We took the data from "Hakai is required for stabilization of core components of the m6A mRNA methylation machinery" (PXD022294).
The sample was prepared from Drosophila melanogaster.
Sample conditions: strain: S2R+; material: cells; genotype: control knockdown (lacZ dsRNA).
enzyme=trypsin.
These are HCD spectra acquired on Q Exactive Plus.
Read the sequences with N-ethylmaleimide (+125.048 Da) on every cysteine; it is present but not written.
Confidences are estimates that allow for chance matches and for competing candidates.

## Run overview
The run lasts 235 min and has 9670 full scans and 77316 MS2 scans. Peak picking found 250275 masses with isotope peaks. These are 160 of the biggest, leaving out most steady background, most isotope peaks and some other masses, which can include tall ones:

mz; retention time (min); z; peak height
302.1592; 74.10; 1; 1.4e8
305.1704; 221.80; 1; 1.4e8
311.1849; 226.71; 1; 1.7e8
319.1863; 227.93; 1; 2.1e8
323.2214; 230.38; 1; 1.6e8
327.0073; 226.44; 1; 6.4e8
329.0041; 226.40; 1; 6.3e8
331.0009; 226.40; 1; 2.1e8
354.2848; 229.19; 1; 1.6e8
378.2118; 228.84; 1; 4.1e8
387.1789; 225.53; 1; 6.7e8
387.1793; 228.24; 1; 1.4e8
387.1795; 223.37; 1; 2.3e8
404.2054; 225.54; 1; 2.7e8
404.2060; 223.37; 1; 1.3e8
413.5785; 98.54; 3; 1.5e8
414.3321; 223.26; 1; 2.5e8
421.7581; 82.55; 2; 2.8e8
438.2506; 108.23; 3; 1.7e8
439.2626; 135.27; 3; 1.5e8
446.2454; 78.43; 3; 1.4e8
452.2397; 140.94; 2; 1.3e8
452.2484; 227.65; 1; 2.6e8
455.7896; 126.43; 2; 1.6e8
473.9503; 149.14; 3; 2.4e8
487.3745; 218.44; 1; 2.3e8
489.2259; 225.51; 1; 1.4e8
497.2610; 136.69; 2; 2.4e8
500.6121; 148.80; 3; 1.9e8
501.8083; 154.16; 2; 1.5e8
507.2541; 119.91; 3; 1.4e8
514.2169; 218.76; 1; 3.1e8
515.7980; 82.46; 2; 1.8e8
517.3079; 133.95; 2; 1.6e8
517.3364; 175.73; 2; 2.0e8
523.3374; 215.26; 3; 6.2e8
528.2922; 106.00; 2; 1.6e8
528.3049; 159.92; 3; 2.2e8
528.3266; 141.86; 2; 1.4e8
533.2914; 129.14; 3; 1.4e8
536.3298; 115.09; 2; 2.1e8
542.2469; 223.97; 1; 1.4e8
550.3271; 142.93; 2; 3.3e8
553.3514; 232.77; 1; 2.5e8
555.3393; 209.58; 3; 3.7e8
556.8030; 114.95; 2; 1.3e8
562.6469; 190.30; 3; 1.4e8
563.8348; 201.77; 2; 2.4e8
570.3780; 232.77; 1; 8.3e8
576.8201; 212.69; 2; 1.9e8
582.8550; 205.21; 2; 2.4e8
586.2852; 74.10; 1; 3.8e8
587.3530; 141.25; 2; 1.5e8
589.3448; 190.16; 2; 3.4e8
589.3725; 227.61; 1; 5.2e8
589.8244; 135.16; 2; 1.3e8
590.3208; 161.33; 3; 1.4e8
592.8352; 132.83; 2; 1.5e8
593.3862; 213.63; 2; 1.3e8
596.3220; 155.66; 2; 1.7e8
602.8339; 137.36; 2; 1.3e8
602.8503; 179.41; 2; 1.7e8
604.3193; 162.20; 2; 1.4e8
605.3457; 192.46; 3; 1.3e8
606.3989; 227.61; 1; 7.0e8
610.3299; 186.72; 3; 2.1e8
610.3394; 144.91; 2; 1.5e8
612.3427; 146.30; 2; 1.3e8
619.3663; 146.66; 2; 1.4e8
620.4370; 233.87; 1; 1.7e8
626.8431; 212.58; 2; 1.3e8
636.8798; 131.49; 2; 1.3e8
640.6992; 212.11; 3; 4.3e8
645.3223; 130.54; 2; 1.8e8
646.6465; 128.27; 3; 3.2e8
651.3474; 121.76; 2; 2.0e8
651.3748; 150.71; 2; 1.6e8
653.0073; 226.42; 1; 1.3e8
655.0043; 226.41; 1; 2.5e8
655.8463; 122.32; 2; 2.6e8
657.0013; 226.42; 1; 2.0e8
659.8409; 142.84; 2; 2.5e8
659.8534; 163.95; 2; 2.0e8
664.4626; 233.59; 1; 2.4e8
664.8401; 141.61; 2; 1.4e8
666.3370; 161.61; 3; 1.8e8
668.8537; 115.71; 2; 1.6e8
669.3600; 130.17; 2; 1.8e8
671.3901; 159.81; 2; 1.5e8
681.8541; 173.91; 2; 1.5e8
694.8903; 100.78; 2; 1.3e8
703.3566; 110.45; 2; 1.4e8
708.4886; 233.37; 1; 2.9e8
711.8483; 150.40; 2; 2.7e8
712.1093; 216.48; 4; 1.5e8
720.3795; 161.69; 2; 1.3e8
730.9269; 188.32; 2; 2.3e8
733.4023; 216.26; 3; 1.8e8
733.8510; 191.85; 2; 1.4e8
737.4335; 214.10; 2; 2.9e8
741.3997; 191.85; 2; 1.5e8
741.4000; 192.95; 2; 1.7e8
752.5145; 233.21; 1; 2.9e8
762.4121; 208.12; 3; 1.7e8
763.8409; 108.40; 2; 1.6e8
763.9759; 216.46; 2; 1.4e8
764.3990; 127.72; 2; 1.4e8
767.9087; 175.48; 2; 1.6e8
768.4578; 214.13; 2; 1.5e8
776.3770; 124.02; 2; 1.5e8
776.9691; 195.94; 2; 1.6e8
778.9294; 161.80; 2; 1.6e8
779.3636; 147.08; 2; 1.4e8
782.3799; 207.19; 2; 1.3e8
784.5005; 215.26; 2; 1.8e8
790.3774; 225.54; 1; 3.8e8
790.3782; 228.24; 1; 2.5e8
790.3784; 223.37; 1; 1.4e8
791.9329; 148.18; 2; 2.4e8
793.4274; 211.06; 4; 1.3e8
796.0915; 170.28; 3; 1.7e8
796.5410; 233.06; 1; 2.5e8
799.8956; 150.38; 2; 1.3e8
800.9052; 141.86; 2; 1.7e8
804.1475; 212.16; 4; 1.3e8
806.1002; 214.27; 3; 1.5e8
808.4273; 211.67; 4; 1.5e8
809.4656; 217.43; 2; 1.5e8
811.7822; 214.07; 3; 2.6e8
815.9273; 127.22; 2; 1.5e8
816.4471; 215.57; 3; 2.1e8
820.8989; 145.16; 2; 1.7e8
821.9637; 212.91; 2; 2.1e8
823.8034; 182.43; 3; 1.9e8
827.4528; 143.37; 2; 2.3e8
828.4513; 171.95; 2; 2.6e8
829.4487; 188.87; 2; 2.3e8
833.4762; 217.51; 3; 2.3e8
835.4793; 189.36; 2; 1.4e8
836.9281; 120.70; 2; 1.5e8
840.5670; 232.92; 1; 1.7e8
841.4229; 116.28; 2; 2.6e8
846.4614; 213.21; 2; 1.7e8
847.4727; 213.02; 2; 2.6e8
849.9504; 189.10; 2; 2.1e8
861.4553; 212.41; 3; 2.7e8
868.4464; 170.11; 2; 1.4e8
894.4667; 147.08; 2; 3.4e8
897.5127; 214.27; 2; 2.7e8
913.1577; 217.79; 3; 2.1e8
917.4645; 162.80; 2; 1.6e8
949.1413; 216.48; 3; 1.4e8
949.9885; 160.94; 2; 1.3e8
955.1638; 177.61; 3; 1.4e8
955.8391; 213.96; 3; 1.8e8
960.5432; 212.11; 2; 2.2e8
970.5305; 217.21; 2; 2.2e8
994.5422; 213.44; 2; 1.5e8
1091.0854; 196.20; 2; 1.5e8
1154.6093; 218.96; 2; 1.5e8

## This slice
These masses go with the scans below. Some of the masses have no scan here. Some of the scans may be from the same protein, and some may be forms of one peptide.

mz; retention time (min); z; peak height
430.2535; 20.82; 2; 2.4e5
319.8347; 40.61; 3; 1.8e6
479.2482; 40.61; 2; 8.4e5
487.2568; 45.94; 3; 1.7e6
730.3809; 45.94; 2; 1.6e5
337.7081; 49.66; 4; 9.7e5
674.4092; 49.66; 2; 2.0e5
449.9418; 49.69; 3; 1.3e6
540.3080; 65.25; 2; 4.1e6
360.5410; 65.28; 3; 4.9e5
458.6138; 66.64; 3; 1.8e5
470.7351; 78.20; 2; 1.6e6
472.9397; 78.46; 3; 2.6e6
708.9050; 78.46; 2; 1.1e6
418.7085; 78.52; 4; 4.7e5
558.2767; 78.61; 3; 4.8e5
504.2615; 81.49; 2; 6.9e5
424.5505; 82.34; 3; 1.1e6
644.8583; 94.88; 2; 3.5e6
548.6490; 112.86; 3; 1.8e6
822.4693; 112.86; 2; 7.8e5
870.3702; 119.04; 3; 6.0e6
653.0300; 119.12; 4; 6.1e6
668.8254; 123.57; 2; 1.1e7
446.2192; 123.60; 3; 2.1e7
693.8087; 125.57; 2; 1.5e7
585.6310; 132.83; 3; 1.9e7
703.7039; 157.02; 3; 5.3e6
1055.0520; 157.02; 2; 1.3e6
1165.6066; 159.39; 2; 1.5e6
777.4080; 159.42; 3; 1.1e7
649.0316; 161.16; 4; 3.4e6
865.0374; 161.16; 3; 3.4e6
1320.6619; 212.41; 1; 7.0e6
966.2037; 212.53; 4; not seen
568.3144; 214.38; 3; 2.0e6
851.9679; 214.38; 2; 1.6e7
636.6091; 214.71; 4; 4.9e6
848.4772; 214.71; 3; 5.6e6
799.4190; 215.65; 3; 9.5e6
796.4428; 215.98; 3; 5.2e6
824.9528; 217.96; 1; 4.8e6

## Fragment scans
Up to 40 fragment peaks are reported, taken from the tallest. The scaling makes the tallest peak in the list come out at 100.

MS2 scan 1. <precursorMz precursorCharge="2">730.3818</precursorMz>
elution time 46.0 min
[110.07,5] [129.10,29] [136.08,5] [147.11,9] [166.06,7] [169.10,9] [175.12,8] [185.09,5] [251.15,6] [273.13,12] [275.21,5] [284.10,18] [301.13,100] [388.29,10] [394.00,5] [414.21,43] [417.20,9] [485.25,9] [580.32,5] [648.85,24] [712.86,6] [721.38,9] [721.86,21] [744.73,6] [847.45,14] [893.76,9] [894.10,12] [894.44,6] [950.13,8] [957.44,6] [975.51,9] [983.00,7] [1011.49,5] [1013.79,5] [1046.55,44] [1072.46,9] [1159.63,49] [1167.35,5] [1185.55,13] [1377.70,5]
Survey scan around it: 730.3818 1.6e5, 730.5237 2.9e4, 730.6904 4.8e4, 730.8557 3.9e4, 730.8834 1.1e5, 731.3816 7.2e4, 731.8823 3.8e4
Best hit: YHIAQSQEDLKK
Estimated confidence: firm, 99%
Not ruled out: none close
Peaks accounted for:
301.13,b2
1159.63,y10
1046.55,y9
414.21,b3
129.10,y1-18
648.85,y11^2
721.86,parent-17^2
847.45,y7
1185.55,b10
273.13,a2
388.29,y3
147.11,y1
975.51,y8
1072.46,b9
721.38,parent-18^2
485.25,b4
251.15,int(HI)
957.44,b8
136.08,Imm-Y
275.21,y2
110.07,Imm-H
580.32,y10^2

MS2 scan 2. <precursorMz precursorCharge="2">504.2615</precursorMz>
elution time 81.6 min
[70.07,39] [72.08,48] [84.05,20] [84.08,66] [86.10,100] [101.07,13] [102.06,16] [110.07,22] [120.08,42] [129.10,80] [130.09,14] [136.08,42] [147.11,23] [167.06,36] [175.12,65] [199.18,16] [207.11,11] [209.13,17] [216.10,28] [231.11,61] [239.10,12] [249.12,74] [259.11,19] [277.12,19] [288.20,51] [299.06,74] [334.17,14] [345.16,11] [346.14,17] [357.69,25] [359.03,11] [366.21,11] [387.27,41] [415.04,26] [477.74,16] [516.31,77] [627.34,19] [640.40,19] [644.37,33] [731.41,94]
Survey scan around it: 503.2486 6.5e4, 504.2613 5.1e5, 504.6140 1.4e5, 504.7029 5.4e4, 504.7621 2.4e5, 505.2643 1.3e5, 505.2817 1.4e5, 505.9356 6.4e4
Best hit: EFSQEVIR
Estimated confidence: firm, 99%
Not ruled out: none close
Peaks accounted for:
86.10,Imm-L/I
731.41,y6
516.31,y4
249.12,a2
175.12,y1
288.20,y2
72.08,Imm-V
120.08,Imm-F
387.27,y3
644.37,y5
216.10,int(SQ)
357.69,y6-17^2
84.05,Imm-E-18
277.12,b2
627.34,y5-17
259.11,b2-18
346.14,b3-18
102.06,a1
101.07,Imm-Q
366.21,y6^2

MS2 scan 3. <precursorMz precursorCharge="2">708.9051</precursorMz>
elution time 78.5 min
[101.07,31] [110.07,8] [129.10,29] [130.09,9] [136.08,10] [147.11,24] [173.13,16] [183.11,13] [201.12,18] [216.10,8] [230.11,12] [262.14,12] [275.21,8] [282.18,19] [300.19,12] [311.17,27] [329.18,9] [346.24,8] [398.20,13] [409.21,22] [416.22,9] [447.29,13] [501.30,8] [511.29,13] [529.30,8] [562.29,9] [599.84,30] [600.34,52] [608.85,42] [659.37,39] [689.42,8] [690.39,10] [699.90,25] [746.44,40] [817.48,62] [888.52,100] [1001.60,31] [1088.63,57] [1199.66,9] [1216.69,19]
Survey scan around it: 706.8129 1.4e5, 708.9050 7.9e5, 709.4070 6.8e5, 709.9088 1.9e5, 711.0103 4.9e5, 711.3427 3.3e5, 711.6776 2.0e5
Best hit: VTQSLAAGLETAKK
Estimated confidence: firm, 99%
Not ruled out: none close
Peaks accounted for:
888.52,y9
817.48,y8
1088.63,y11
600.34,b6
608.85,y12^2
746.44,y7
659.37,y13^2
101.07,Imm-Q
1001.60,y10
599.84,y12-18^2
129.10,y1-18
311.17,b3-18
699.90,parent-18^2
147.11,y1
1216.69,y12
201.12,b2
173.13,a2
447.29,y4
511.29,b5-18
398.20,b4-18
183.11,b2-18
230.11,int(TQ)
416.22,b4
1199.66,y12-17
329.18,b3
130.09,y1-17
529.30,b5
275.21,y2
216.10,int(QS)
689.42,y6
346.24,y3
501.30,y10^2

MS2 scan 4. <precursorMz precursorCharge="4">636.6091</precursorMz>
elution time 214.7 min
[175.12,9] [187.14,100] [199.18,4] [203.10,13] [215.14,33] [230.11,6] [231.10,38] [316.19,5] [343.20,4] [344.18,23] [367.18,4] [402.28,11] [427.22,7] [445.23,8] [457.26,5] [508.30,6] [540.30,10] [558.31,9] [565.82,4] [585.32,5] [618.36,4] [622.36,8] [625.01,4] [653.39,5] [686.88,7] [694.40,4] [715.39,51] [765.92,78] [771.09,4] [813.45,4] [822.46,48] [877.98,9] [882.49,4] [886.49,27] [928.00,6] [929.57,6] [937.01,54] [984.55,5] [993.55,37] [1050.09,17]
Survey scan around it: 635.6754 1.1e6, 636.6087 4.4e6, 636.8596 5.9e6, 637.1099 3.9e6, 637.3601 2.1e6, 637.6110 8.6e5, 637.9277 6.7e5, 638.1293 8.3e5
Best hit: TITEILTQLTGEIDRQITDVKR
Estimated confidence: firm, 99%
Not ruled out: none close
Peaks accounted for:
187.14,a2
765.92,y13^2
937.01,y16^2
715.39,y12^2
822.46,y14^2
231.10,int(TE)
993.55,y17^2
215.14,b2
886.49,y15^2
344.18,int(ITE)
1050.09,y18^2
203.10,int(TE-28)
402.28,y3
540.30,b5-18
877.98,y15-17^2
175.12,y1
558.31,b5
622.36,y10^2
445.23,b4
427.22,b4-18
686.88,y11^2
508.30,y8^2
230.11,int(TQ)
928.00,y16-18^2
316.19,b3
457.26,int(ITEI)
984.55,y17-18^2
653.39,b6-18
618.36,y5
813.45,y14-18^2
343.20,int(LTQ)
882.49,b8-18
565.82,y9^2
625.01,y16^3

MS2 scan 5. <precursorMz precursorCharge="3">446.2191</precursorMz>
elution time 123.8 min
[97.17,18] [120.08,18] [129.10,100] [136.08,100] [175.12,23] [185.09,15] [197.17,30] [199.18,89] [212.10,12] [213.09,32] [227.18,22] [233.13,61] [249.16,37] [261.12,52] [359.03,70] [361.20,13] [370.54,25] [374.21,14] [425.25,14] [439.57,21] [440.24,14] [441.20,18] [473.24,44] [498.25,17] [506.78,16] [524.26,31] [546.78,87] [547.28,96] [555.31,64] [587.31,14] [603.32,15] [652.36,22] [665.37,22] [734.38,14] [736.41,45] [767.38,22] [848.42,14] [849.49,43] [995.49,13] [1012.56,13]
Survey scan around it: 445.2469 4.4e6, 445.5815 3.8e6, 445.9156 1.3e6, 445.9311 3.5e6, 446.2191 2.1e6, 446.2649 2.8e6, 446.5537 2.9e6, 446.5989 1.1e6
Best hit: YLDPNFFQHR
Estimated confidence: firm, 99%
Not ruled out: none close
Peaks accounted for:
136.08,Imm-Y
473.24,y7^2
249.16,a2
175.12,y1
120.08,Imm-F
440.24,y3
587.31,y4
734.38,y5
848.42,y6
Probably mixed in: KLPDLDKYWR/3 at m/z 445.25, with y2 361.20, y3 524.26, y4 652.36, y5 767.38, y7 995.49

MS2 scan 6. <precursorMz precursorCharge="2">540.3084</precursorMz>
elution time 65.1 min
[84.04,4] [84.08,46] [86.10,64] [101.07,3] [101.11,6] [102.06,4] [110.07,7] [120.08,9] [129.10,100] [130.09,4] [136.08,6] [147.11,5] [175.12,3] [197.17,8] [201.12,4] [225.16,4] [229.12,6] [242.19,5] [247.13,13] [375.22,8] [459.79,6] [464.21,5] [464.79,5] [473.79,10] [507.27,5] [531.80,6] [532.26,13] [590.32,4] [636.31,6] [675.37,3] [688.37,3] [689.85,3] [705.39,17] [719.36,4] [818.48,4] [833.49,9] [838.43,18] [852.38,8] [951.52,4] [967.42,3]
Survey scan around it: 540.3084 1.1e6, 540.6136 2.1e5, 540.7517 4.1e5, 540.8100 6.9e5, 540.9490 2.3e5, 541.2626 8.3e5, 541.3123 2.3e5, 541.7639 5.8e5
Best hit: KIYSNVKID
Estimated confidence: firm, 99%
Not ruled out: none close
Peaks accounted for:
86.10,Imm-L/I
84.08,Imm-K-17
838.43,y7
705.39,b6
247.13,y2
473.79,b8^2
833.49,b7
375.22,y3
101.11,a1
136.08,Imm-Y
229.12,y2-18
531.80,parent-17^2
464.21,int(YSNV)
242.19,b2
464.79,b8-18^2
951.52,y8
225.16,b2-17
675.37,y6

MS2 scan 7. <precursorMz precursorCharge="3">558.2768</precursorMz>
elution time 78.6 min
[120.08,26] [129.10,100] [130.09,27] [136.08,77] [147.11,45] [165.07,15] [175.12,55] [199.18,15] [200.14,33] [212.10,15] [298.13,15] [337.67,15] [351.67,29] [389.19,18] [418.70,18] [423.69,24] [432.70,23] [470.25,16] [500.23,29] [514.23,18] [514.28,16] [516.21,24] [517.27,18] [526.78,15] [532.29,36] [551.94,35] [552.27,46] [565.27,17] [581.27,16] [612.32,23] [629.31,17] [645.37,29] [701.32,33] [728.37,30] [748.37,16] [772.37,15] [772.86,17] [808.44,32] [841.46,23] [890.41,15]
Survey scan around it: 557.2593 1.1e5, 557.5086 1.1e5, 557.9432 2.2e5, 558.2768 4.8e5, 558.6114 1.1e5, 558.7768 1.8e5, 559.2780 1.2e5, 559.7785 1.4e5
Best hit: DERDGKYYIFTHK at M+1
Estimated confidence: firm, 99%
Not ruled out: none close
Peaks accounted for:
129.10,y1-18
136.08,Imm-Y
552.27,parent-17^3
147.11,y1
532.29,y4
551.94,parent-18^3
701.32,b6
808.44,y6
645.37,y5
130.09,y1-17
120.08,Imm-F
423.69,b7-18^2
516.21,b4
432.70,b7^2
514.23,b8^2
514.28,y4-18

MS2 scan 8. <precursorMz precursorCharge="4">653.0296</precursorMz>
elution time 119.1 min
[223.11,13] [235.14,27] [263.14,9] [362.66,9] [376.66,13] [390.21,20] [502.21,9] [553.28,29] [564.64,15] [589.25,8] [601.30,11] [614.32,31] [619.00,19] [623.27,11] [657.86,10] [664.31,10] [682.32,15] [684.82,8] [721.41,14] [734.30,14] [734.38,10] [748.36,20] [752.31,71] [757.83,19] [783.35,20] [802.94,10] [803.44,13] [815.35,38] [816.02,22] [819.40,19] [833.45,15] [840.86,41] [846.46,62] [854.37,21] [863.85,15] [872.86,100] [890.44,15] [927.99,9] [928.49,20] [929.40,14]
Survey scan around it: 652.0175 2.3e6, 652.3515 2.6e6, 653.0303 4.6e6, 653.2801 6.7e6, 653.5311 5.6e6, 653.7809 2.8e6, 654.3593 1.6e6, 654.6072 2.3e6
Best hit: YSKDEEIDDM[Oxidation]ERDLGDEYGWK
Estimated confidence: firm, 99%
Not ruled out: none close
Peaks accounted for:
872.86,y14^2
752.31,b6
840.86,y14-64^2
815.35,y13^2
553.28,y4
816.02,y20^3
854.37,y7
783.35,y13-64^2
390.21,y3
757.83,y12^2
682.32,y5
863.85,y14-18^2
929.40,y15^2
734.30,b6-18
223.11,a2
376.66,b6^2
623.27,b5
664.31,y5-18
502.21,int(KDEE)

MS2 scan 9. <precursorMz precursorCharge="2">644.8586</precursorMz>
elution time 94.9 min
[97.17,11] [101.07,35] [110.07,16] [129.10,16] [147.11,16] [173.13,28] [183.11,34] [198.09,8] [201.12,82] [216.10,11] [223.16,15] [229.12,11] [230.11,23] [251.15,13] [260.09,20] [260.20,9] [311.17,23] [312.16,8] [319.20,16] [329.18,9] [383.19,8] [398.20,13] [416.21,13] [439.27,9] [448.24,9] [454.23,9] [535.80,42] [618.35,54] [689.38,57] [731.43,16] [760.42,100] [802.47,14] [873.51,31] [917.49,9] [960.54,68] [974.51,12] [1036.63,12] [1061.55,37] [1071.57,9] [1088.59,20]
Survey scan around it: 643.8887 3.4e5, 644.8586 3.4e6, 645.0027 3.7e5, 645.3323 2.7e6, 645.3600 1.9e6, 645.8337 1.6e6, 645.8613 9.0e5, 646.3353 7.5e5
Compared with scan 3, the neutral mass is about 128.09 Da lighter. Recurring here: that scan's b2, b3, b4 and y1. Moved by the same mass: scan 3's y4 to 319.20 (y3 here), y7 to 618.35 (y6 here), y8 to 689.38 (y7 here), y9 to 760.42 (y8 here), y10 to 873.51 (y9 here).
Best hit: VTQSLAAGLETAK
Estimated confidence: firm, 99%
Not ruled out: none close
Peaks accounted for:
760.42,y8
201.12,b2
960.54,y10
689.38,y7
618.35,y6
535.80,y11-18^2
101.07,Imm-Q
183.11,b2-18
873.51,y9
173.13,a2
230.11,int(TQ)
311.17,b3-18
1088.59,y11
147.11,y1
129.10,y1-18
319.20,y3
416.21,b4
398.20,b4-18
216.10,int(QS)
1071.57,b11
329.18,b3
448.24,y4
312.16,b3-17
198.09,int(QS-18)
Probably mixed in: EVSGDASEAALLK/2 at m/z 645.33, with b2 229.12, y2 260.20, y7 731.43, y8 802.47, y9 917.49, y10 974.51, y11 1061.55

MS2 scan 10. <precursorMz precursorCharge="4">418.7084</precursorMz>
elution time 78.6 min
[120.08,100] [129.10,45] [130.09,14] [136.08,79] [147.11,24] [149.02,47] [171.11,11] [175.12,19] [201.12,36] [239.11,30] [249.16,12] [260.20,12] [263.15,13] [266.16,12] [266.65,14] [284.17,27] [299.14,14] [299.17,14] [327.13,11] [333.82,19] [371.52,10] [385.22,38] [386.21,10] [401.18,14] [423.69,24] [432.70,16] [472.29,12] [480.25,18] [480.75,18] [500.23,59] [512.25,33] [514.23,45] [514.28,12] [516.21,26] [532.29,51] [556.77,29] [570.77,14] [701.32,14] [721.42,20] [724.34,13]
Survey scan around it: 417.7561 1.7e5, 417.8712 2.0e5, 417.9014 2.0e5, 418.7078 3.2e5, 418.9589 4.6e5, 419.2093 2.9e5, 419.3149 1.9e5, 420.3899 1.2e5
Best hit: DERDGKYYIFTHK
Estimated confidence: firm, 99%
Not ruled out: none close
Peaks accounted for:
120.08,Imm-F
136.08,Imm-Y
532.29,y4
129.10,y1-18
514.23,b8^2
385.22,y3
512.25,int(GKYY)
239.11,int(TH)
284.17,y2
516.21,b4
423.69,b7-18^2
147.11,y1
432.70,b7^2
570.77,b9^2
401.18,b3
130.09,y1-17
299.14,int(YY-28)
266.65,y4^2
701.32,b6
266.16,y2-18
514.28,y4-18
327.13,int(YY)
386.21,y9^3

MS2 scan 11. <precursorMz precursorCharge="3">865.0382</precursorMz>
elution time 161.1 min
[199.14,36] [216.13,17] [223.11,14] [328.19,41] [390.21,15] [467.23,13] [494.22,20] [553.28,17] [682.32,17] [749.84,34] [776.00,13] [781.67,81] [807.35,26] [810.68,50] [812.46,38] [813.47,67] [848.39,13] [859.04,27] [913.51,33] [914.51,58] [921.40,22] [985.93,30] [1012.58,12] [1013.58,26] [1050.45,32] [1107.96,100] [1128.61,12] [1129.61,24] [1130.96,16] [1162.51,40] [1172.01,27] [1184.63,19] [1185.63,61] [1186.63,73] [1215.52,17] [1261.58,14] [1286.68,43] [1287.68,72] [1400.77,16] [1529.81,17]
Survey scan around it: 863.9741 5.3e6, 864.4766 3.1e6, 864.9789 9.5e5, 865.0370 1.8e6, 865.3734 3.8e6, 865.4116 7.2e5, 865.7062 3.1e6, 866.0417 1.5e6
Compared with scan 8, this peptide measures about 16.00 Da lighter. Recurring here: that scan's y3, y4 and y5. Shifted by that mass, divided by the ion's charge: scan 8's y12^2 to 749.84, y13^2 to 807.35, y15^2 to 921.40, y20^3 to 810.68.
Best hit: YSKDEEIDDMERDLGDEYGWK
Estimated confidence: firm, 99%
Not ruled out: none close
Peaks accounted for:
1107.96,y18^2
781.67,y19^3
810.68,y20^3
749.84,y12^2
1050.45,y17^2
985.93,y16^2
859.04,parent-18^3
1172.01,y19^2
807.35,y13^2
921.40,y15^2
494.22,b4
1215.52,y20^2
682.32,y5
553.28,y4
1130.96,b19^2
390.21,y3
223.11,a2
Probably mixed in: VVELTGDVTPDIQAIR/2 at m/z 863.47, with b2 199.14, b3 328.19, y7 812.46, y8 913.51, y9 1012.58, y11 1184.63

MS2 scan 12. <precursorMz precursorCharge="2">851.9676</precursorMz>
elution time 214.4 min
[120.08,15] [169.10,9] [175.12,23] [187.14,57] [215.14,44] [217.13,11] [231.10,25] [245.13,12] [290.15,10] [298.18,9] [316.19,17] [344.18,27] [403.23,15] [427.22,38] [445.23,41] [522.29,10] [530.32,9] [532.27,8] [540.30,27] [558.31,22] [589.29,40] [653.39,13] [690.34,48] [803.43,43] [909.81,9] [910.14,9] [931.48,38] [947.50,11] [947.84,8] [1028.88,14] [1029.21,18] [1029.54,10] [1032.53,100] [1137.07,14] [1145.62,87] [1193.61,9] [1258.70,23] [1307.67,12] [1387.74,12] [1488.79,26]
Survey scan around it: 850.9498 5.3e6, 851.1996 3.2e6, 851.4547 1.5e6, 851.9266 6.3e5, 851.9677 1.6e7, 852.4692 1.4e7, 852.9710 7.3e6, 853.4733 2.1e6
Relative to scan 4, this peptide measures about 840.49 Da lighter. Shared peaks include scan 4's b2, b3, b4, b5 and y1.
Best hit: TITEILTQLTGEIDR
Estimated confidence: firm, 99%
Not ruled out: none close
Peaks accounted for:
1032.53,y9
1145.62,y10
187.14,a2
690.34,y6
215.14,b2
803.43,y7
445.23,b4
589.29,y5
427.22,b4-18
931.48,y8
540.30,b5-18
344.18,int(ITE)
1488.79,y13
231.10,int(TE)
1258.70,y11
175.12,y1
558.31,b5
316.19,b3
403.23,y3
653.39,b6-18
1387.74,y12
290.15,y2
530.32,a5
298.18,b3-18
532.27,y4

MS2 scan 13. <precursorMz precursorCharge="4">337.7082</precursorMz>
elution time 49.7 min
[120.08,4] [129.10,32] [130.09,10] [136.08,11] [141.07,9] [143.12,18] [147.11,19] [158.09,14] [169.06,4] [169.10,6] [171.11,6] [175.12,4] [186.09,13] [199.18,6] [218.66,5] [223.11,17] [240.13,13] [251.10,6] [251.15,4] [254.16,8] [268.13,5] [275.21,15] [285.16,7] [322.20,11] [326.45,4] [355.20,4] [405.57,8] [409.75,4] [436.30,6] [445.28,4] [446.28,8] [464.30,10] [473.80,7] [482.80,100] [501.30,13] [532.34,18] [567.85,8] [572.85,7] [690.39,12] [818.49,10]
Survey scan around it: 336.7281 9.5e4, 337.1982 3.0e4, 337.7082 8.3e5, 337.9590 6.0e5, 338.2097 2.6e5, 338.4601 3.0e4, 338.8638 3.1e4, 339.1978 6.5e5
Best hit: VNAVPRPIPEKK
Estimated confidence: firm, 99%
Not ruled out: none close
Peaks accounted for:
482.80,y8^2
129.10,y1-18
147.11,y1
532.34,y9^2
143.12,int(AV-28)
275.21,y2
158.09,int(NA-28)
186.09,int(NA)
501.30,y4
690.39,int(PRPIPE)
322.20,y8^3
130.09,y1-17
464.30,int(PRPI)
567.85,y10^2
254.16,int(PR)
473.80,y8-18^2
285.16,b3
171.11,int(AV)
268.13,b3-17
355.20,int(PEK)
251.15,y4^2

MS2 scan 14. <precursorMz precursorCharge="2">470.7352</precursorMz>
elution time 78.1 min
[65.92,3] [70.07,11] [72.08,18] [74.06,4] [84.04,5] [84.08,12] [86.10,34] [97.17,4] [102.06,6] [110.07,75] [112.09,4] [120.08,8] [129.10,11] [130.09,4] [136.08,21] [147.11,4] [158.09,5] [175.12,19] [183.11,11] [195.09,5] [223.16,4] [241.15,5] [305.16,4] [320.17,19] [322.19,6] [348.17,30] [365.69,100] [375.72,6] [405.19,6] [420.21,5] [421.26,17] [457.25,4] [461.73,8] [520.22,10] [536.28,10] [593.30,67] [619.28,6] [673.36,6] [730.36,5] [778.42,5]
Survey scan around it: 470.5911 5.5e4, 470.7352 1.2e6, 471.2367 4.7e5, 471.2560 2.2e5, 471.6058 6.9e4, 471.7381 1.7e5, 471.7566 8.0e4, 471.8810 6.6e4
Best hit: [Gln->pyro-Glu]-QVHGDVFR
Estimated confidence: firm, 99%
Not ruled out: none close
Peaks accounted for:
365.69,y6^2
110.07,Imm-H
593.30,y5
348.17,b3
320.17,a3
175.12,y1
72.08,Imm-V
421.26,y3
183.11,a2
520.22,b5
536.28,y4
120.08,Imm-F
461.73,parent-18^2
322.19,y2
619.28,b6
405.19,b4
730.36,y6
195.09,int(HG)
84.04,a1
158.09,y1-17
112.09,Imm-R-17
305.16,y2-17

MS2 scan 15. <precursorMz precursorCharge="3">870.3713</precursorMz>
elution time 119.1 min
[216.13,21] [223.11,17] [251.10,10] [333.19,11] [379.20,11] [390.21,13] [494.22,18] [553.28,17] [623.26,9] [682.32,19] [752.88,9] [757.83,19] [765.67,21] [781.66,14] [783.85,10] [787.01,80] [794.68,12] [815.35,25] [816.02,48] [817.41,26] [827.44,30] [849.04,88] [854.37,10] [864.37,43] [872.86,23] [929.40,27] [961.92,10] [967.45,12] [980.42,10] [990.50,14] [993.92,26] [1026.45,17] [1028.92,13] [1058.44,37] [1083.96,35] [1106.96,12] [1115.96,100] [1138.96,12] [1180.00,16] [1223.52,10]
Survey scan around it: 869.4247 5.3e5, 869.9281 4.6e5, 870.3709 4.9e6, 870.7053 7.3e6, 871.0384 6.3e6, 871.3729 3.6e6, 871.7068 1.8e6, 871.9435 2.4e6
Same neutral mass as scan 8, at another charge and at about the same time. The peaks in common include scan 8's y4, y5, y7, y12^2, y13^2, y14^2, y15^2 and y20^3.
Best hit: YSKDEEIDDM[Oxidation]ERDLGDEYGWK
Estimated confidence: firm, 99%
Not ruled out: none close
Peaks accounted for:
1115.96,y18^2
849.04,parent-64^3
787.01,y19^3
816.02,y20^3
864.37,parent-18^3
1058.44,y17^2
1083.96,y18-64^2
929.40,y15^2
993.92,y16^2
815.35,y13^2
872.86,y14^2
216.13,int(SK)
682.32,y5
757.83,y12^2
494.22,b4
553.28,y4
223.11,a2
1026.45,y17-64^2
1180.00,y19^2
390.21,y3
1028.92,b17^2
967.45,y8
1106.96,y18-18^2
1138.96,b19^2
379.20,b3
333.19,y2
854.37,y7
1223.52,y20^2
251.10,b2
961.92,y16-64^2
980.42,b8
623.26,b5

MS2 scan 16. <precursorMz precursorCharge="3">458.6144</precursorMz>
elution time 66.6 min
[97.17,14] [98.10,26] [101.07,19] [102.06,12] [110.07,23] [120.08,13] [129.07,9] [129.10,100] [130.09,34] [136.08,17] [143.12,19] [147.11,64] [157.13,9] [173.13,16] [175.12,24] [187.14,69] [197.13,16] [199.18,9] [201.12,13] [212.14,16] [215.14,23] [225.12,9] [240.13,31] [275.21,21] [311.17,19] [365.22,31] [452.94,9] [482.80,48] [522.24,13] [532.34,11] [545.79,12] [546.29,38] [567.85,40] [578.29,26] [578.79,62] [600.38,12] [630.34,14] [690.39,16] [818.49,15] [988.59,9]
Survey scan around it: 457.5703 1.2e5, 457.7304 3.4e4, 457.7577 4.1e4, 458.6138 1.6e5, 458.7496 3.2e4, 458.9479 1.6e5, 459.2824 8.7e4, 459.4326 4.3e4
Best hit: [Delta:H(2)C(2)]-VNAVPRPIPEKK
Estimated confidence: tentative, 40%
Not ruled out: none close
Peaks accounted for:
129.10,y1-18
147.11,y1
482.80,y8^2
567.85,y10^2
130.09,y1-17
240.13,b2
98.10,a1
275.21,y2
311.17,b3
690.39,int(PRPIPE)
212.14,a2
102.06,Imm-E
532.34,y9^2
452.94,parent-17^3

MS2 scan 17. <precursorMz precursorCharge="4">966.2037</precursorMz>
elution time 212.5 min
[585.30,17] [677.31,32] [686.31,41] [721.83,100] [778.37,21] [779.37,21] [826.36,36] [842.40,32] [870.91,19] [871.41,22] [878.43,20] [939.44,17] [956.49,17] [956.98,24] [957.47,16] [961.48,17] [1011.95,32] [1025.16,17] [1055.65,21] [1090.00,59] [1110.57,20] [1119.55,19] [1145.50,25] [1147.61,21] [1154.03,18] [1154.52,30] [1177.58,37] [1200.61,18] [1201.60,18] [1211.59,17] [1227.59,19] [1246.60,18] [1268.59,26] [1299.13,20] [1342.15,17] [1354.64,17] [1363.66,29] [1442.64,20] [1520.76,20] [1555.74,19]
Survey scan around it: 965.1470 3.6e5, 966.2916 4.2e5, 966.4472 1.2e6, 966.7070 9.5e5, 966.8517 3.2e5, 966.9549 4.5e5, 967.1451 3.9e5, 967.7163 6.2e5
Best hit: SSISHYHETLSEALQGVELEFSGYEM[Oxidation]EFKSDAPK
Estimated confidence: tentative, 60%
Not ruled out: none close
Peaks accounted for:
721.83,b13^2
1090.00,y19^2
686.31,b12^2
1011.95,y17^2
842.40,b15^2
677.31,b12-18^2
1154.52,y20^2 iso1
871.41,b16^2 iso1
778.37,b14^2
1442.64,b13
1555.74,b14
870.91,b16^2
1154.03,y20^2

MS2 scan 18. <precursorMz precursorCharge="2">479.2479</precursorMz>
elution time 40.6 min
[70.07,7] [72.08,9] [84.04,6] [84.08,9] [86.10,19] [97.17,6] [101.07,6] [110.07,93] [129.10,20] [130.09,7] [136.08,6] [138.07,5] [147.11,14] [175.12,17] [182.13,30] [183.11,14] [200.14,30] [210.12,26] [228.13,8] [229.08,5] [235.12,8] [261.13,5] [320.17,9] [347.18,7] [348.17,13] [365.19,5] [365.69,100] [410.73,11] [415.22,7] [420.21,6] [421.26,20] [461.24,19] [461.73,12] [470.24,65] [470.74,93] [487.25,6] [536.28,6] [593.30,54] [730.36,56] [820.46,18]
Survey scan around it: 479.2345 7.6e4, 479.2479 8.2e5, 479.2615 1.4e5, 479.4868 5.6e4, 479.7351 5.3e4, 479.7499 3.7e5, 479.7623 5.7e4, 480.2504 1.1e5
Compared with scan 14, this peptide measures about 17.03 Da heavier. The peaks in common include that scan's y1, y3, y4, y5, y6 and y6^2. Shifted by that mass: that scan's b3 to 365.19.
Best hit: QVHGDVFR
Estimated confidence: firm, 99%
Not ruled out: none close
Peaks accounted for:
365.69,y6^2
110.07,Imm-H
470.74,parent-17^2
470.24,parent-18^2
730.36,y6
593.30,y5
200.14,a2
210.12,b2-18
421.26,y3
175.12,y1
348.17,b3-17
72.08,Imm-V
228.13,b2
415.22,y7^2
347.18,b3-18
101.07,a1
536.28,y4
84.04,Imm-Q-17
365.19,b3

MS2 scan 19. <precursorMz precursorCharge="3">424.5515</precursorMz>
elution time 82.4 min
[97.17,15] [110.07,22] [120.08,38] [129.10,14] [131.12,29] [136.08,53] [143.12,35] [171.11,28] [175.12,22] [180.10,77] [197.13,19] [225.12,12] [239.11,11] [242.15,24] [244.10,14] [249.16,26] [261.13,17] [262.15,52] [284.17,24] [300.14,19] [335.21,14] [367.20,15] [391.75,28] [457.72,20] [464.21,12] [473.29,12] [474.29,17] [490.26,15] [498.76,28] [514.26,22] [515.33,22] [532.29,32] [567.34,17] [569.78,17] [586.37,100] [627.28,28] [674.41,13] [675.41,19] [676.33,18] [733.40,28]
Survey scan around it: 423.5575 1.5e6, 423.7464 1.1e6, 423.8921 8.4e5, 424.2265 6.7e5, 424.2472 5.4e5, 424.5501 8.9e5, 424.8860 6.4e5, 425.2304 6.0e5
Best hit: DGKYYIFTHK
Estimated confidence: tentative, 60%
Not ruled out: none close
Peaks accounted for:
136.08,Imm-Y
120.08,Imm-F
532.29,y4
627.28,b5
284.17,y2
110.07,Imm-H
367.20,y3-18
129.10,y1-18
464.21,b4

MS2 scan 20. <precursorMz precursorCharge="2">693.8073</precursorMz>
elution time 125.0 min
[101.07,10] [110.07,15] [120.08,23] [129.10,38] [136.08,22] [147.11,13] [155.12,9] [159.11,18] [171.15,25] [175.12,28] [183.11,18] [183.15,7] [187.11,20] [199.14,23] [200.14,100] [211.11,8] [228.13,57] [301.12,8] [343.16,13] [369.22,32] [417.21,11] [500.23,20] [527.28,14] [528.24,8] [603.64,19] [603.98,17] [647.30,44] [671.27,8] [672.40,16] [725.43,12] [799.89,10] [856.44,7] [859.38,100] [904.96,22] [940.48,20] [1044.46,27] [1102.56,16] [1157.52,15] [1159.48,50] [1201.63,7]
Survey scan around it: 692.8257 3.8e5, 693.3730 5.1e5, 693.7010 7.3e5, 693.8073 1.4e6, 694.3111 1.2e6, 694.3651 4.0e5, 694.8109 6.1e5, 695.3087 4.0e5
Best hit: NLDGQPDFPCR
Estimated confidence: firm, 99%
Not ruled out: none close
Peaks accounted for:
200.14,a2
859.38,y6
228.13,b2
1159.48,y9
647.30,y4
175.12,y1
1044.46,y8
120.08,Imm-F
500.23,y3
343.16,b3
101.07,Imm-Q
528.24,b5
211.11,b2-17
301.12,int(DGQ)

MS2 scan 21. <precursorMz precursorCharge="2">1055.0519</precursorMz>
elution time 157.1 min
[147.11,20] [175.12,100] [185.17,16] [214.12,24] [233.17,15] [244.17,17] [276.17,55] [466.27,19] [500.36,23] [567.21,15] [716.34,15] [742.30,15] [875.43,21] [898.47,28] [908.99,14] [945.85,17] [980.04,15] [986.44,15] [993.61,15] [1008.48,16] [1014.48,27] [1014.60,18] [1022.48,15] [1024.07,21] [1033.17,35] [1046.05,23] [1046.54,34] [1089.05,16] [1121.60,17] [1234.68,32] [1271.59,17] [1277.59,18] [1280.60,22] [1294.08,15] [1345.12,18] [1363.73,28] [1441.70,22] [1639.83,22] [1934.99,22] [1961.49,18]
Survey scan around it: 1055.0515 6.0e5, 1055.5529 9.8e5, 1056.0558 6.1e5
Best hit: LAERFEEISYNQELLVR
Estimated confidence: good, 90%
Not ruled out: none close
Peaks accounted for:
175.12,y1
1046.54,parent-17^2
1234.68,y10
1363.73,y11
898.47,y14^2
500.36,y4
1046.05,parent-18^2
1639.83,y13
1934.99,b16
875.43,b7
1121.60,y9

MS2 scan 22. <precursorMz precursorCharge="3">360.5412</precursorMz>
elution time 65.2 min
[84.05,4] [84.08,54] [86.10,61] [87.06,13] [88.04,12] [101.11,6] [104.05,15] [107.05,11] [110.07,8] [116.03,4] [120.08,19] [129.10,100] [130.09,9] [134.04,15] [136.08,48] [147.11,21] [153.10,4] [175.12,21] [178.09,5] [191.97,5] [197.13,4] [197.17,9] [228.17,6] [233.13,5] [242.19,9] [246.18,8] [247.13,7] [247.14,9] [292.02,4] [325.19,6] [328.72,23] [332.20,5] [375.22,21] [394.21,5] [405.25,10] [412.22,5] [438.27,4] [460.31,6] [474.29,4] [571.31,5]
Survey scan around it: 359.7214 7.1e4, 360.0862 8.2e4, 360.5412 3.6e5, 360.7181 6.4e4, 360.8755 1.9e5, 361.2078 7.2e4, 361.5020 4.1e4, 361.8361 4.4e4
The same neutral mass as scan 6, at another charge and at about the same time. The peaks in common include scan 6's b2, y2 and y3.
Best hit: KIYSNVKID
Estimated confidence: firm, 99%
Not ruled out: none close
Peaks accounted for:
86.10,Imm-L/I
84.08,Imm-K-17
136.08,Imm-Y
375.22,y3
134.04,y1
87.06,Imm-N
88.04,Imm-D
405.25,b3
242.19,b2
247.13,y2
101.11,a1
571.31,y5-17
474.29,y4
116.03,y1-18

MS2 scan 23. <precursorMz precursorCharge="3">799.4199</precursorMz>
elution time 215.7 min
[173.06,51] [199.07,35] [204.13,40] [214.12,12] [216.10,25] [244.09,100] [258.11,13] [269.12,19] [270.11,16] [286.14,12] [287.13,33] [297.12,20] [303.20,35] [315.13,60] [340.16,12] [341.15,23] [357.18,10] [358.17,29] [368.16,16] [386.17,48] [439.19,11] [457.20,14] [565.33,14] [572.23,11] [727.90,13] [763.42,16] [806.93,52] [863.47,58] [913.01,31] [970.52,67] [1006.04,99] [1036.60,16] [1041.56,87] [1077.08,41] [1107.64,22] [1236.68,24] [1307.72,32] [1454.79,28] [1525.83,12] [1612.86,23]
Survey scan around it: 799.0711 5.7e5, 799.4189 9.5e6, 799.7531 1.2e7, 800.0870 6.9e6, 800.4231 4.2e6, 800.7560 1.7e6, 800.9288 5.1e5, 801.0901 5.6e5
Best hit: unidentified

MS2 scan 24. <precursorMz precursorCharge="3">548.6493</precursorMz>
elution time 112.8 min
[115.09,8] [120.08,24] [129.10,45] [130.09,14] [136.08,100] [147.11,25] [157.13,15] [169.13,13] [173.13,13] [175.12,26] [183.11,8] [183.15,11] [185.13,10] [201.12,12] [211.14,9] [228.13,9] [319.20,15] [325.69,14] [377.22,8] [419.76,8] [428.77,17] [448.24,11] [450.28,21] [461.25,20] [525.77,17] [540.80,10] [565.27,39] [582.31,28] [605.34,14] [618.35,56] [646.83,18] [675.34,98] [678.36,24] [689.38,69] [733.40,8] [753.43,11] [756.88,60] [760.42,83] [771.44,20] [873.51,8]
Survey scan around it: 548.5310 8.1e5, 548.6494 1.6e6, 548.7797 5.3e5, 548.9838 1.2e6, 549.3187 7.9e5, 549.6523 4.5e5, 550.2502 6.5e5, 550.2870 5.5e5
Relative to scan 9, the neutral mass is about 355.22 Da heavier. Shared peaks include that scan's y1, y3, y4, y6, y7, y8 and y9. Moved by the same mass: that scan's b4 to 771.44 (b7 here).
Best hit: LNKVTQSLAAGLETAK
Estimated confidence: firm, 99%
Not ruled out: none close
Peaks accounted for:
760.42,y8
689.38,y7
618.35,y6
129.10,y1-18
147.11,y1
771.44,b7
319.20,y3
130.09,y1-17
201.12,y2-17
448.24,y4
753.43,b7-18
228.13,b2
873.51,y9
377.22,b7-18^2

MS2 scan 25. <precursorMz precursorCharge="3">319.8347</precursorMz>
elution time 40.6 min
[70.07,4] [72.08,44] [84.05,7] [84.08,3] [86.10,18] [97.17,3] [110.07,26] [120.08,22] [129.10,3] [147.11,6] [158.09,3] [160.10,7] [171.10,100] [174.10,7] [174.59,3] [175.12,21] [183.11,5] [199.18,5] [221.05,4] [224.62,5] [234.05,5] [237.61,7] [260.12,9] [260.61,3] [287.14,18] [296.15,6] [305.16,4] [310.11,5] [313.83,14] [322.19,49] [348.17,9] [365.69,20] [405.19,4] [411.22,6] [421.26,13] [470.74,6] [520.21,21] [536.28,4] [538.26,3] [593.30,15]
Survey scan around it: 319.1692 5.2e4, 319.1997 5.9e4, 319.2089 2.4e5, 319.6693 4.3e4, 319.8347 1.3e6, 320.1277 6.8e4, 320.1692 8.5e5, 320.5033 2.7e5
The same neutral mass as scan 18, in a different charge state and at about the same time. The peaks in common include that scan's y1, y3, y4, y5 and y6^2.
Best hit: QVHGDVFR
Estimated confidence: firm, 99%
Not ruled out: none close
Peaks accounted for:
322.19,y2
72.08,Imm-V
110.07,Imm-H
120.08,Imm-F
520.21,b5-17
175.12,y1
365.69,y6^2
593.30,y5
313.83,parent-18^3
421.26,y3
348.17,b3-17
260.12,b5-18^2
174.10,b3-18^2
84.05,Imm-Q-17
310.11,int(HGD)
536.28,y4
405.19,b4-17
305.16,y2-17
260.61,b5-17^2
158.09,y1-17
174.59,b3-17^2

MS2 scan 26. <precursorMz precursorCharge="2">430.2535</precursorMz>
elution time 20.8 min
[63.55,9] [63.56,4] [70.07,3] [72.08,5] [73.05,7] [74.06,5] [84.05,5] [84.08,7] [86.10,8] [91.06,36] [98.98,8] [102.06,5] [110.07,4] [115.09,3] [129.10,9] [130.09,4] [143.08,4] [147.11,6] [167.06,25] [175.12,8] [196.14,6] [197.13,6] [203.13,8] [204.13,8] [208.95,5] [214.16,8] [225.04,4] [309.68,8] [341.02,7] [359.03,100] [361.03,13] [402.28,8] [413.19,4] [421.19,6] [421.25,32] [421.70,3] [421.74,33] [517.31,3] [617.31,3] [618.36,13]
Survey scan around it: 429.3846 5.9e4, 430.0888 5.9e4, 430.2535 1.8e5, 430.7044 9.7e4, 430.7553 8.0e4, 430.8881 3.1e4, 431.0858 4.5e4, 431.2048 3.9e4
Against scan 4, this peptide measures about 1683.91 Da lighter. Shared peaks include that scan's y1, y3 and y5.
Best hit: QITDVKR
Estimated confidence: good, 95%
Not ruled out: none close
Peaks accounted for:
421.74,parent-17^2
421.25,parent-18^2
618.36,y5
86.10,Imm-L/I
402.28,y3
214.16,a2
309.68,y5^2
175.12,y1
84.08,Imm-K-17
72.08,Imm-V
84.05,Imm-Q-17
74.06,Imm-T
517.31,y4

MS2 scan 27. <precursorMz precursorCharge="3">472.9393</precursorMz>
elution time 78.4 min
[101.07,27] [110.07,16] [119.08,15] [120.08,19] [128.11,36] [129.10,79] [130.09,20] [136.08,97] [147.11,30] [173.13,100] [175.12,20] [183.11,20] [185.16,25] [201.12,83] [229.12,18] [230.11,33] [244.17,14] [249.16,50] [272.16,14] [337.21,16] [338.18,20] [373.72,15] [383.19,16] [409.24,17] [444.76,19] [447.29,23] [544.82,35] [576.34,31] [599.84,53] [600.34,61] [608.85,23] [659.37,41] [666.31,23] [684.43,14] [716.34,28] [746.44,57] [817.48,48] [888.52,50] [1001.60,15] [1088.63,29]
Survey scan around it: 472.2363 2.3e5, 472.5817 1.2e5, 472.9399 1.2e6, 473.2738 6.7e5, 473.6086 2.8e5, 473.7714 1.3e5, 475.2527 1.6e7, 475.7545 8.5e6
Same neutral mass as scan 3, at another charge and at about the same time. Recurring here: that scan's y4, y7, y8, y9, y10, y11, y12^2 and y13^2.
Best hit: VTQSLAAGLETAKK
Estimated confidence: firm, 99%
Not ruled out: none close
Peaks accounted for:
173.13,a2
201.12,b2
129.10,y1-18
600.34,b6
746.44,y7
599.84,y12-18^2
888.52,y9
817.48,y8
659.37,y13^2
544.82,y11^2
230.11,int(TQ)
576.34,y5
147.11,y1
1088.63,y11
101.07,Imm-Q
608.85,y12^2
447.29,y4
183.11,b2-18
130.09,y1-17
444.76,y9^2
409.24,y8^2
1001.60,y10
373.72,y7^2
272.16,int(SLA)

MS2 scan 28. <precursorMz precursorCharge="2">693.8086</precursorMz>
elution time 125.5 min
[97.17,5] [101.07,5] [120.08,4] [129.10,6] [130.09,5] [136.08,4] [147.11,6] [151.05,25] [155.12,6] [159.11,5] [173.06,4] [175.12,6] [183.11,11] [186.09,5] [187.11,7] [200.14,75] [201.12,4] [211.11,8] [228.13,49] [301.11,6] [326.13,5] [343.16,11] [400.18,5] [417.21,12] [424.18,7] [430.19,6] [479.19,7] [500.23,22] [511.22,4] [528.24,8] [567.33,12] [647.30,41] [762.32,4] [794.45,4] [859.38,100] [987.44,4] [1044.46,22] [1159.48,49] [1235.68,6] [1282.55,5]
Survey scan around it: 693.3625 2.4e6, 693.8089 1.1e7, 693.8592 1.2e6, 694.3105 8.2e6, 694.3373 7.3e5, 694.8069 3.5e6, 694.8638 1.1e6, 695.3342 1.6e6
Same precursor as scan 20 and at about the same time. Recurring here: that scan's b3, b5, y1, y3, y4, y6, y8 and y9.
Best hit: NLDGQPDFPCR
Estimated confidence: firm, 99%
Not ruled out: none close
Peaks accounted for:
859.38,y6
200.14,a2
1159.48,y9
228.13,b2
647.30,y4
1044.46,y8
500.23,y3
343.16,b3
211.11,b2-17
528.24,b5
430.19,y6^2
175.12,y1
301.11,int(DGQ)
400.18,b4
186.09,int(GQ)
101.07,Imm-Q
326.13,b3-17
511.22,b5-17
987.44,y7
762.32,y5
120.08,Imm-F
173.06,int(DG)

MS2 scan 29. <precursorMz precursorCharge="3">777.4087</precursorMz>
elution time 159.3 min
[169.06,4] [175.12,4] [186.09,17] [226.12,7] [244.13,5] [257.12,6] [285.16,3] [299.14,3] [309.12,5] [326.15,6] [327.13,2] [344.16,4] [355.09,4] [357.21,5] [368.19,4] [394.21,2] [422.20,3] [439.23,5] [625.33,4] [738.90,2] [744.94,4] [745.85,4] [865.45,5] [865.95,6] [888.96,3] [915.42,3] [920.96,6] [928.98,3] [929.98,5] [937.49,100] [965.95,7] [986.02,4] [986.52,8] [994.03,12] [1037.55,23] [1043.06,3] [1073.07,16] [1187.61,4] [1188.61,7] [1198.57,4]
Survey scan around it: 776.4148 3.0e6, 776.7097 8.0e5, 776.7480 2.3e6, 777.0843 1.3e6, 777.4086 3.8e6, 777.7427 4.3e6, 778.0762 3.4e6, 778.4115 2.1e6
Best hit: ANASLPNSVIAEREFSQEVIR
Estimated confidence: good, 90%
Not ruled out: none close
Peaks accounted for:
937.49,y16^2
1037.55,y18^2
186.09,b2
1073.07,y19^2
994.03,y17^2
257.12,b3
326.15,b4-18
439.23,b5-18
169.06,b2-17
344.16,b4
175.12,y1
299.14,int(PNS)
888.96,y15^2
928.98,y16-17^2
327.13,b4-17
738.90,y12^2

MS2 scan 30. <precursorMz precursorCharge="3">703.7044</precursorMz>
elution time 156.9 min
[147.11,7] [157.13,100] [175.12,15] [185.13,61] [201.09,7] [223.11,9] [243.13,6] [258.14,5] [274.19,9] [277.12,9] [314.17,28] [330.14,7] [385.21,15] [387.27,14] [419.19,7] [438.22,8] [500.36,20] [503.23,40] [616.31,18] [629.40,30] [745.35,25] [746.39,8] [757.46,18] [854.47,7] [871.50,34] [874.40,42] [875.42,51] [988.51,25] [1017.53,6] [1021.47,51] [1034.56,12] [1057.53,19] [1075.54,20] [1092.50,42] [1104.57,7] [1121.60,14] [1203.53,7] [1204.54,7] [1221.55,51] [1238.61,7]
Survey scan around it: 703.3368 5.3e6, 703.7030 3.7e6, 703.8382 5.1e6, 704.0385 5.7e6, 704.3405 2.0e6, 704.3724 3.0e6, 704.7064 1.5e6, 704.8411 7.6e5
Same neutral mass as scan 21, in a different charge state and at about the same time. Recurring here: scan 21's b7, y1, y4 and y9.
Best hit: LAERFEEISYNQELLVR
Estimated confidence: firm, 99%
Not ruled out: none close
Peaks accounted for:
157.13,a2
185.13,b2
875.42,b7
871.50,y7
629.40,y5
314.17,b3
988.51,b8
500.36,y4
1075.54,b9
1057.53,b9-18
757.46,y6
175.12,y1
1121.60,y9
387.27,y3
1034.56,y8
274.19,y2
277.12,int(FE)
438.22,b7^2
746.39,b6
201.09,int(AE)
854.47,y7-17
1104.57,y9-17
1238.61,b10
243.13,int(EI)
1017.53,y8-17

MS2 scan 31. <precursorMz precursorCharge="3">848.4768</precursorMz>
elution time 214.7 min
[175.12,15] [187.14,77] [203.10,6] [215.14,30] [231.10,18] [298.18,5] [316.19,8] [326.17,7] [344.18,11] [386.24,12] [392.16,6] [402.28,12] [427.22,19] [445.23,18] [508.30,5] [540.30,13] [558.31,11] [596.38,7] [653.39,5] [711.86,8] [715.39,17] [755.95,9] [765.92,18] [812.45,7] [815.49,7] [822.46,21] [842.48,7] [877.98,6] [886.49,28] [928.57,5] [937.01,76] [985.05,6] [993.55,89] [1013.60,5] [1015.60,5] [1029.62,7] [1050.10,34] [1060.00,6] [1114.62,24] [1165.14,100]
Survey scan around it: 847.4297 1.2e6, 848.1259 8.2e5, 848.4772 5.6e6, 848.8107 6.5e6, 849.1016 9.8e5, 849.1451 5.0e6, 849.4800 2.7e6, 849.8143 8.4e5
The same neutral mass as scan 4, at another charge and at about the same time. The peaks in common include that scan's y8^2, y12^2, y13^2, y14^2, y15^2, y16^2, y17^2 and y18^2.
Best hit: TITEILTQLTGEIDRQITDVKR
Estimated confidence: firm, 99%
Not ruled out: none close
Peaks accounted for:
1165.14,y20^2
993.55,y17^2
187.14,a2
937.01,y16^2
1050.10,y18^2
215.14,b2
886.49,y15^2
822.46,y14^2
427.22,b4-18
445.23,b4
765.92,y13^2
231.10,int(TE)
715.39,y12^2
175.12,y1
540.30,b5-18
402.28,y3
344.18,int(ITE)
558.31,b5
316.19,b3
842.48,parent-18^3
326.17,int(ITE-18)
877.98,y15-17^2
203.10,int(TE-28)
1015.60,y8
298.18,b3-18
653.39,b6-18
508.30,y8^2

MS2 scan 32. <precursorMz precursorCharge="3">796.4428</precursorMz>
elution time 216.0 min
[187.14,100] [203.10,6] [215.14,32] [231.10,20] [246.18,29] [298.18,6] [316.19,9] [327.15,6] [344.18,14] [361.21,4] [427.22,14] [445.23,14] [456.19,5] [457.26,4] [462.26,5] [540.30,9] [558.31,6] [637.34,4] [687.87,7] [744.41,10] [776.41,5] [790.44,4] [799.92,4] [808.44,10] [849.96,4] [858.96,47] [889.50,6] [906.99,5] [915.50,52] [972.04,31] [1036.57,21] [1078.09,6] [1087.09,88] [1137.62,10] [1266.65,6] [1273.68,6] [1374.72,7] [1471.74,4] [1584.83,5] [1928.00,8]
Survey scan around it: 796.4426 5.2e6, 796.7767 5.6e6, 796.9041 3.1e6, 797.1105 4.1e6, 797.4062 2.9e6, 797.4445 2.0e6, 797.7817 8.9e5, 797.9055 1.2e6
Against scan 4, this peptide measures about 156.10 Da lighter. Shared peaks include scan 4's b2, b3, b4 and b5. Shifted by that mass, divided by the ion's charge: that scan's y3 to 246.18 (y2 here), y5 to 462.26 (y4 here), y12^2 to 637.34 (y11^2 here), y13^2 to 687.87 (y12^2 here), y14^2 to 744.41 (y13^2 here).
Best hit: TITEILTQLTGEIDRQITDVK
Estimated confidence: firm, 99%
Not ruled out: none close
Peaks accounted for:
187.14,a2
1087.09,y19^2
915.50,y16^2
858.96,y15^2
215.14,b2
972.04,y17^2
246.18,y2
1036.57,y18^2
231.10,int(TE)
445.23,b4
427.22,b4-18
344.18,y3-17
808.44,y14^2
744.41,y13^2
540.30,b5-18
316.19,b3
687.87,y12^2
1374.72,y12
558.31,b5
1273.68,y11
298.18,b3-18
1078.09,y19-18^2
203.10,int(TE-28)
462.26,y4
906.99,b16^2
790.44,parent-18^3
637.34,y11^2
849.96,y15-18^2
799.92,y14-17^2
361.21,y3
457.26,int(ITEI)

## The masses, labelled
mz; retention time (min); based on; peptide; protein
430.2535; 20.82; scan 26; QITDVKR; mbo
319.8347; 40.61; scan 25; QVHGDVFR; TM9SF3
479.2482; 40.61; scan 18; QVHGDVFR; TM9SF3
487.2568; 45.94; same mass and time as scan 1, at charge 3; YHIAQSQEDLKK; mbo
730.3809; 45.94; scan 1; YHIAQSQEDLKK; mbo
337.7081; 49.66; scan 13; VNAVPRPIPEKK; TM9SF3
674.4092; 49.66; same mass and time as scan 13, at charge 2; VNAVPRPIPEKK; TM9SF3
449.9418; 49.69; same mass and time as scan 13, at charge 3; VNAVPRPIPEKK; TM9SF3
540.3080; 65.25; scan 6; KIYSNVKID; TM9SF3
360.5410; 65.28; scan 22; KIYSNVKID; TM9SF3
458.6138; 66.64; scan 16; [Delta:H(2)C(2)]-VNAVPRPIPEKK (only a guess); TM9SF3, if the peptide is right
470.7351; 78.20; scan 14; [Gln->pyro-Glu]-QVHGDVFR; TM9SF3
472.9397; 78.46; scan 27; VTQSLAAGLETAKK; mbo
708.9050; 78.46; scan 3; VTQSLAAGLETAKK; mbo
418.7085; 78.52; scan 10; DERDGKYYIFTHK; TM9SF3
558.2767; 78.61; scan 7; DERDGKYYIFTHK at M+1; TM9SF3
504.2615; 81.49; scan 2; EFSQEVIR; mbo
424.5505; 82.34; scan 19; DGKYYIFTHK (uncertain); TM9SF3, if the peptide is right
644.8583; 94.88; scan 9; VTQSLAAGLETAK; mbo
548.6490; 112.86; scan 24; LNKVTQSLAAGLETAK; mbo
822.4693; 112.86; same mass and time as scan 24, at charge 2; LNKVTQSLAAGLETAK; mbo
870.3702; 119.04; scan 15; YSKDEEIDDM[Oxidation]ERDLGDEYGWK; TM9SF3
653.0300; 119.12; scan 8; YSKDEEIDDM[Oxidation]ERDLGDEYGWK; TM9SF3
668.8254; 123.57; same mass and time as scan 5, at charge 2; YLDPNFFQHR; TM9SF3
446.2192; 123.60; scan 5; YLDPNFFQHR; TM9SF3
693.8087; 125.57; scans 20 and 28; NLDGQPDFPCR; TM9SF3
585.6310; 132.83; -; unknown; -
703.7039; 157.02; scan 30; LAERFEEISYNQELLVR; mbo
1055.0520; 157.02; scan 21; LAERFEEISYNQELLVR; mbo
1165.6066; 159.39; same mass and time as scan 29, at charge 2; ANASLPNSVIAEREFSQEVIR; mbo
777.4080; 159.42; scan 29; ANASLPNSVIAEREFSQEVIR; mbo
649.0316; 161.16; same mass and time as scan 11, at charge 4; YSKDEEIDDMERDLGDEYGWK; TM9SF3
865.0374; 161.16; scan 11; YSKDEEIDDMERDLGDEYGWK; TM9SF3
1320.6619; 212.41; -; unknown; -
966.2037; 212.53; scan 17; SSISHYHETLSEALQGVELEFSGYEM[Oxidation]EFKSDAPK (uncertain); TM9SF3, if the peptide is right
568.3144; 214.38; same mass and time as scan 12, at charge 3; TITEILTQLTGEIDR; mbo
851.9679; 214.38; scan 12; TITEILTQLTGEIDR; mbo
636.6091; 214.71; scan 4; TITEILTQLTGEIDRQITDVKR; mbo
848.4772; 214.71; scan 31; TITEILTQLTGEIDRQITDVKR; mbo
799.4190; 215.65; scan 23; unknown; -
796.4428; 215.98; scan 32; TITEILTQLTGEIDRQITDVK; mbo
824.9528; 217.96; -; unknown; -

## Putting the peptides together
- Scans 1, 2, 3, 4, 9, 12, 21, 24, 26, 27, 29, 30, 31 and 32: 11 peptides of Nuclear pore complex protein Nup88 (mbo, Q9GYU8). These scans cover residues 582-598, 607-644, 651-662 and 674-695 of its 702 residues.
- Scans 5, 6, 7, 8, 10, 11, 13, 14, 15, 18, 20, 22, 25 and 28: 7 peptides of Transmembrane 9 superfamily member (TM9SF3, Q9VRN1). These scans cover residues 150-162, 214-223, 258-286, 422-444 and 584-592 of its 592 residues. Scans 16, 17 and 19 may belong here too.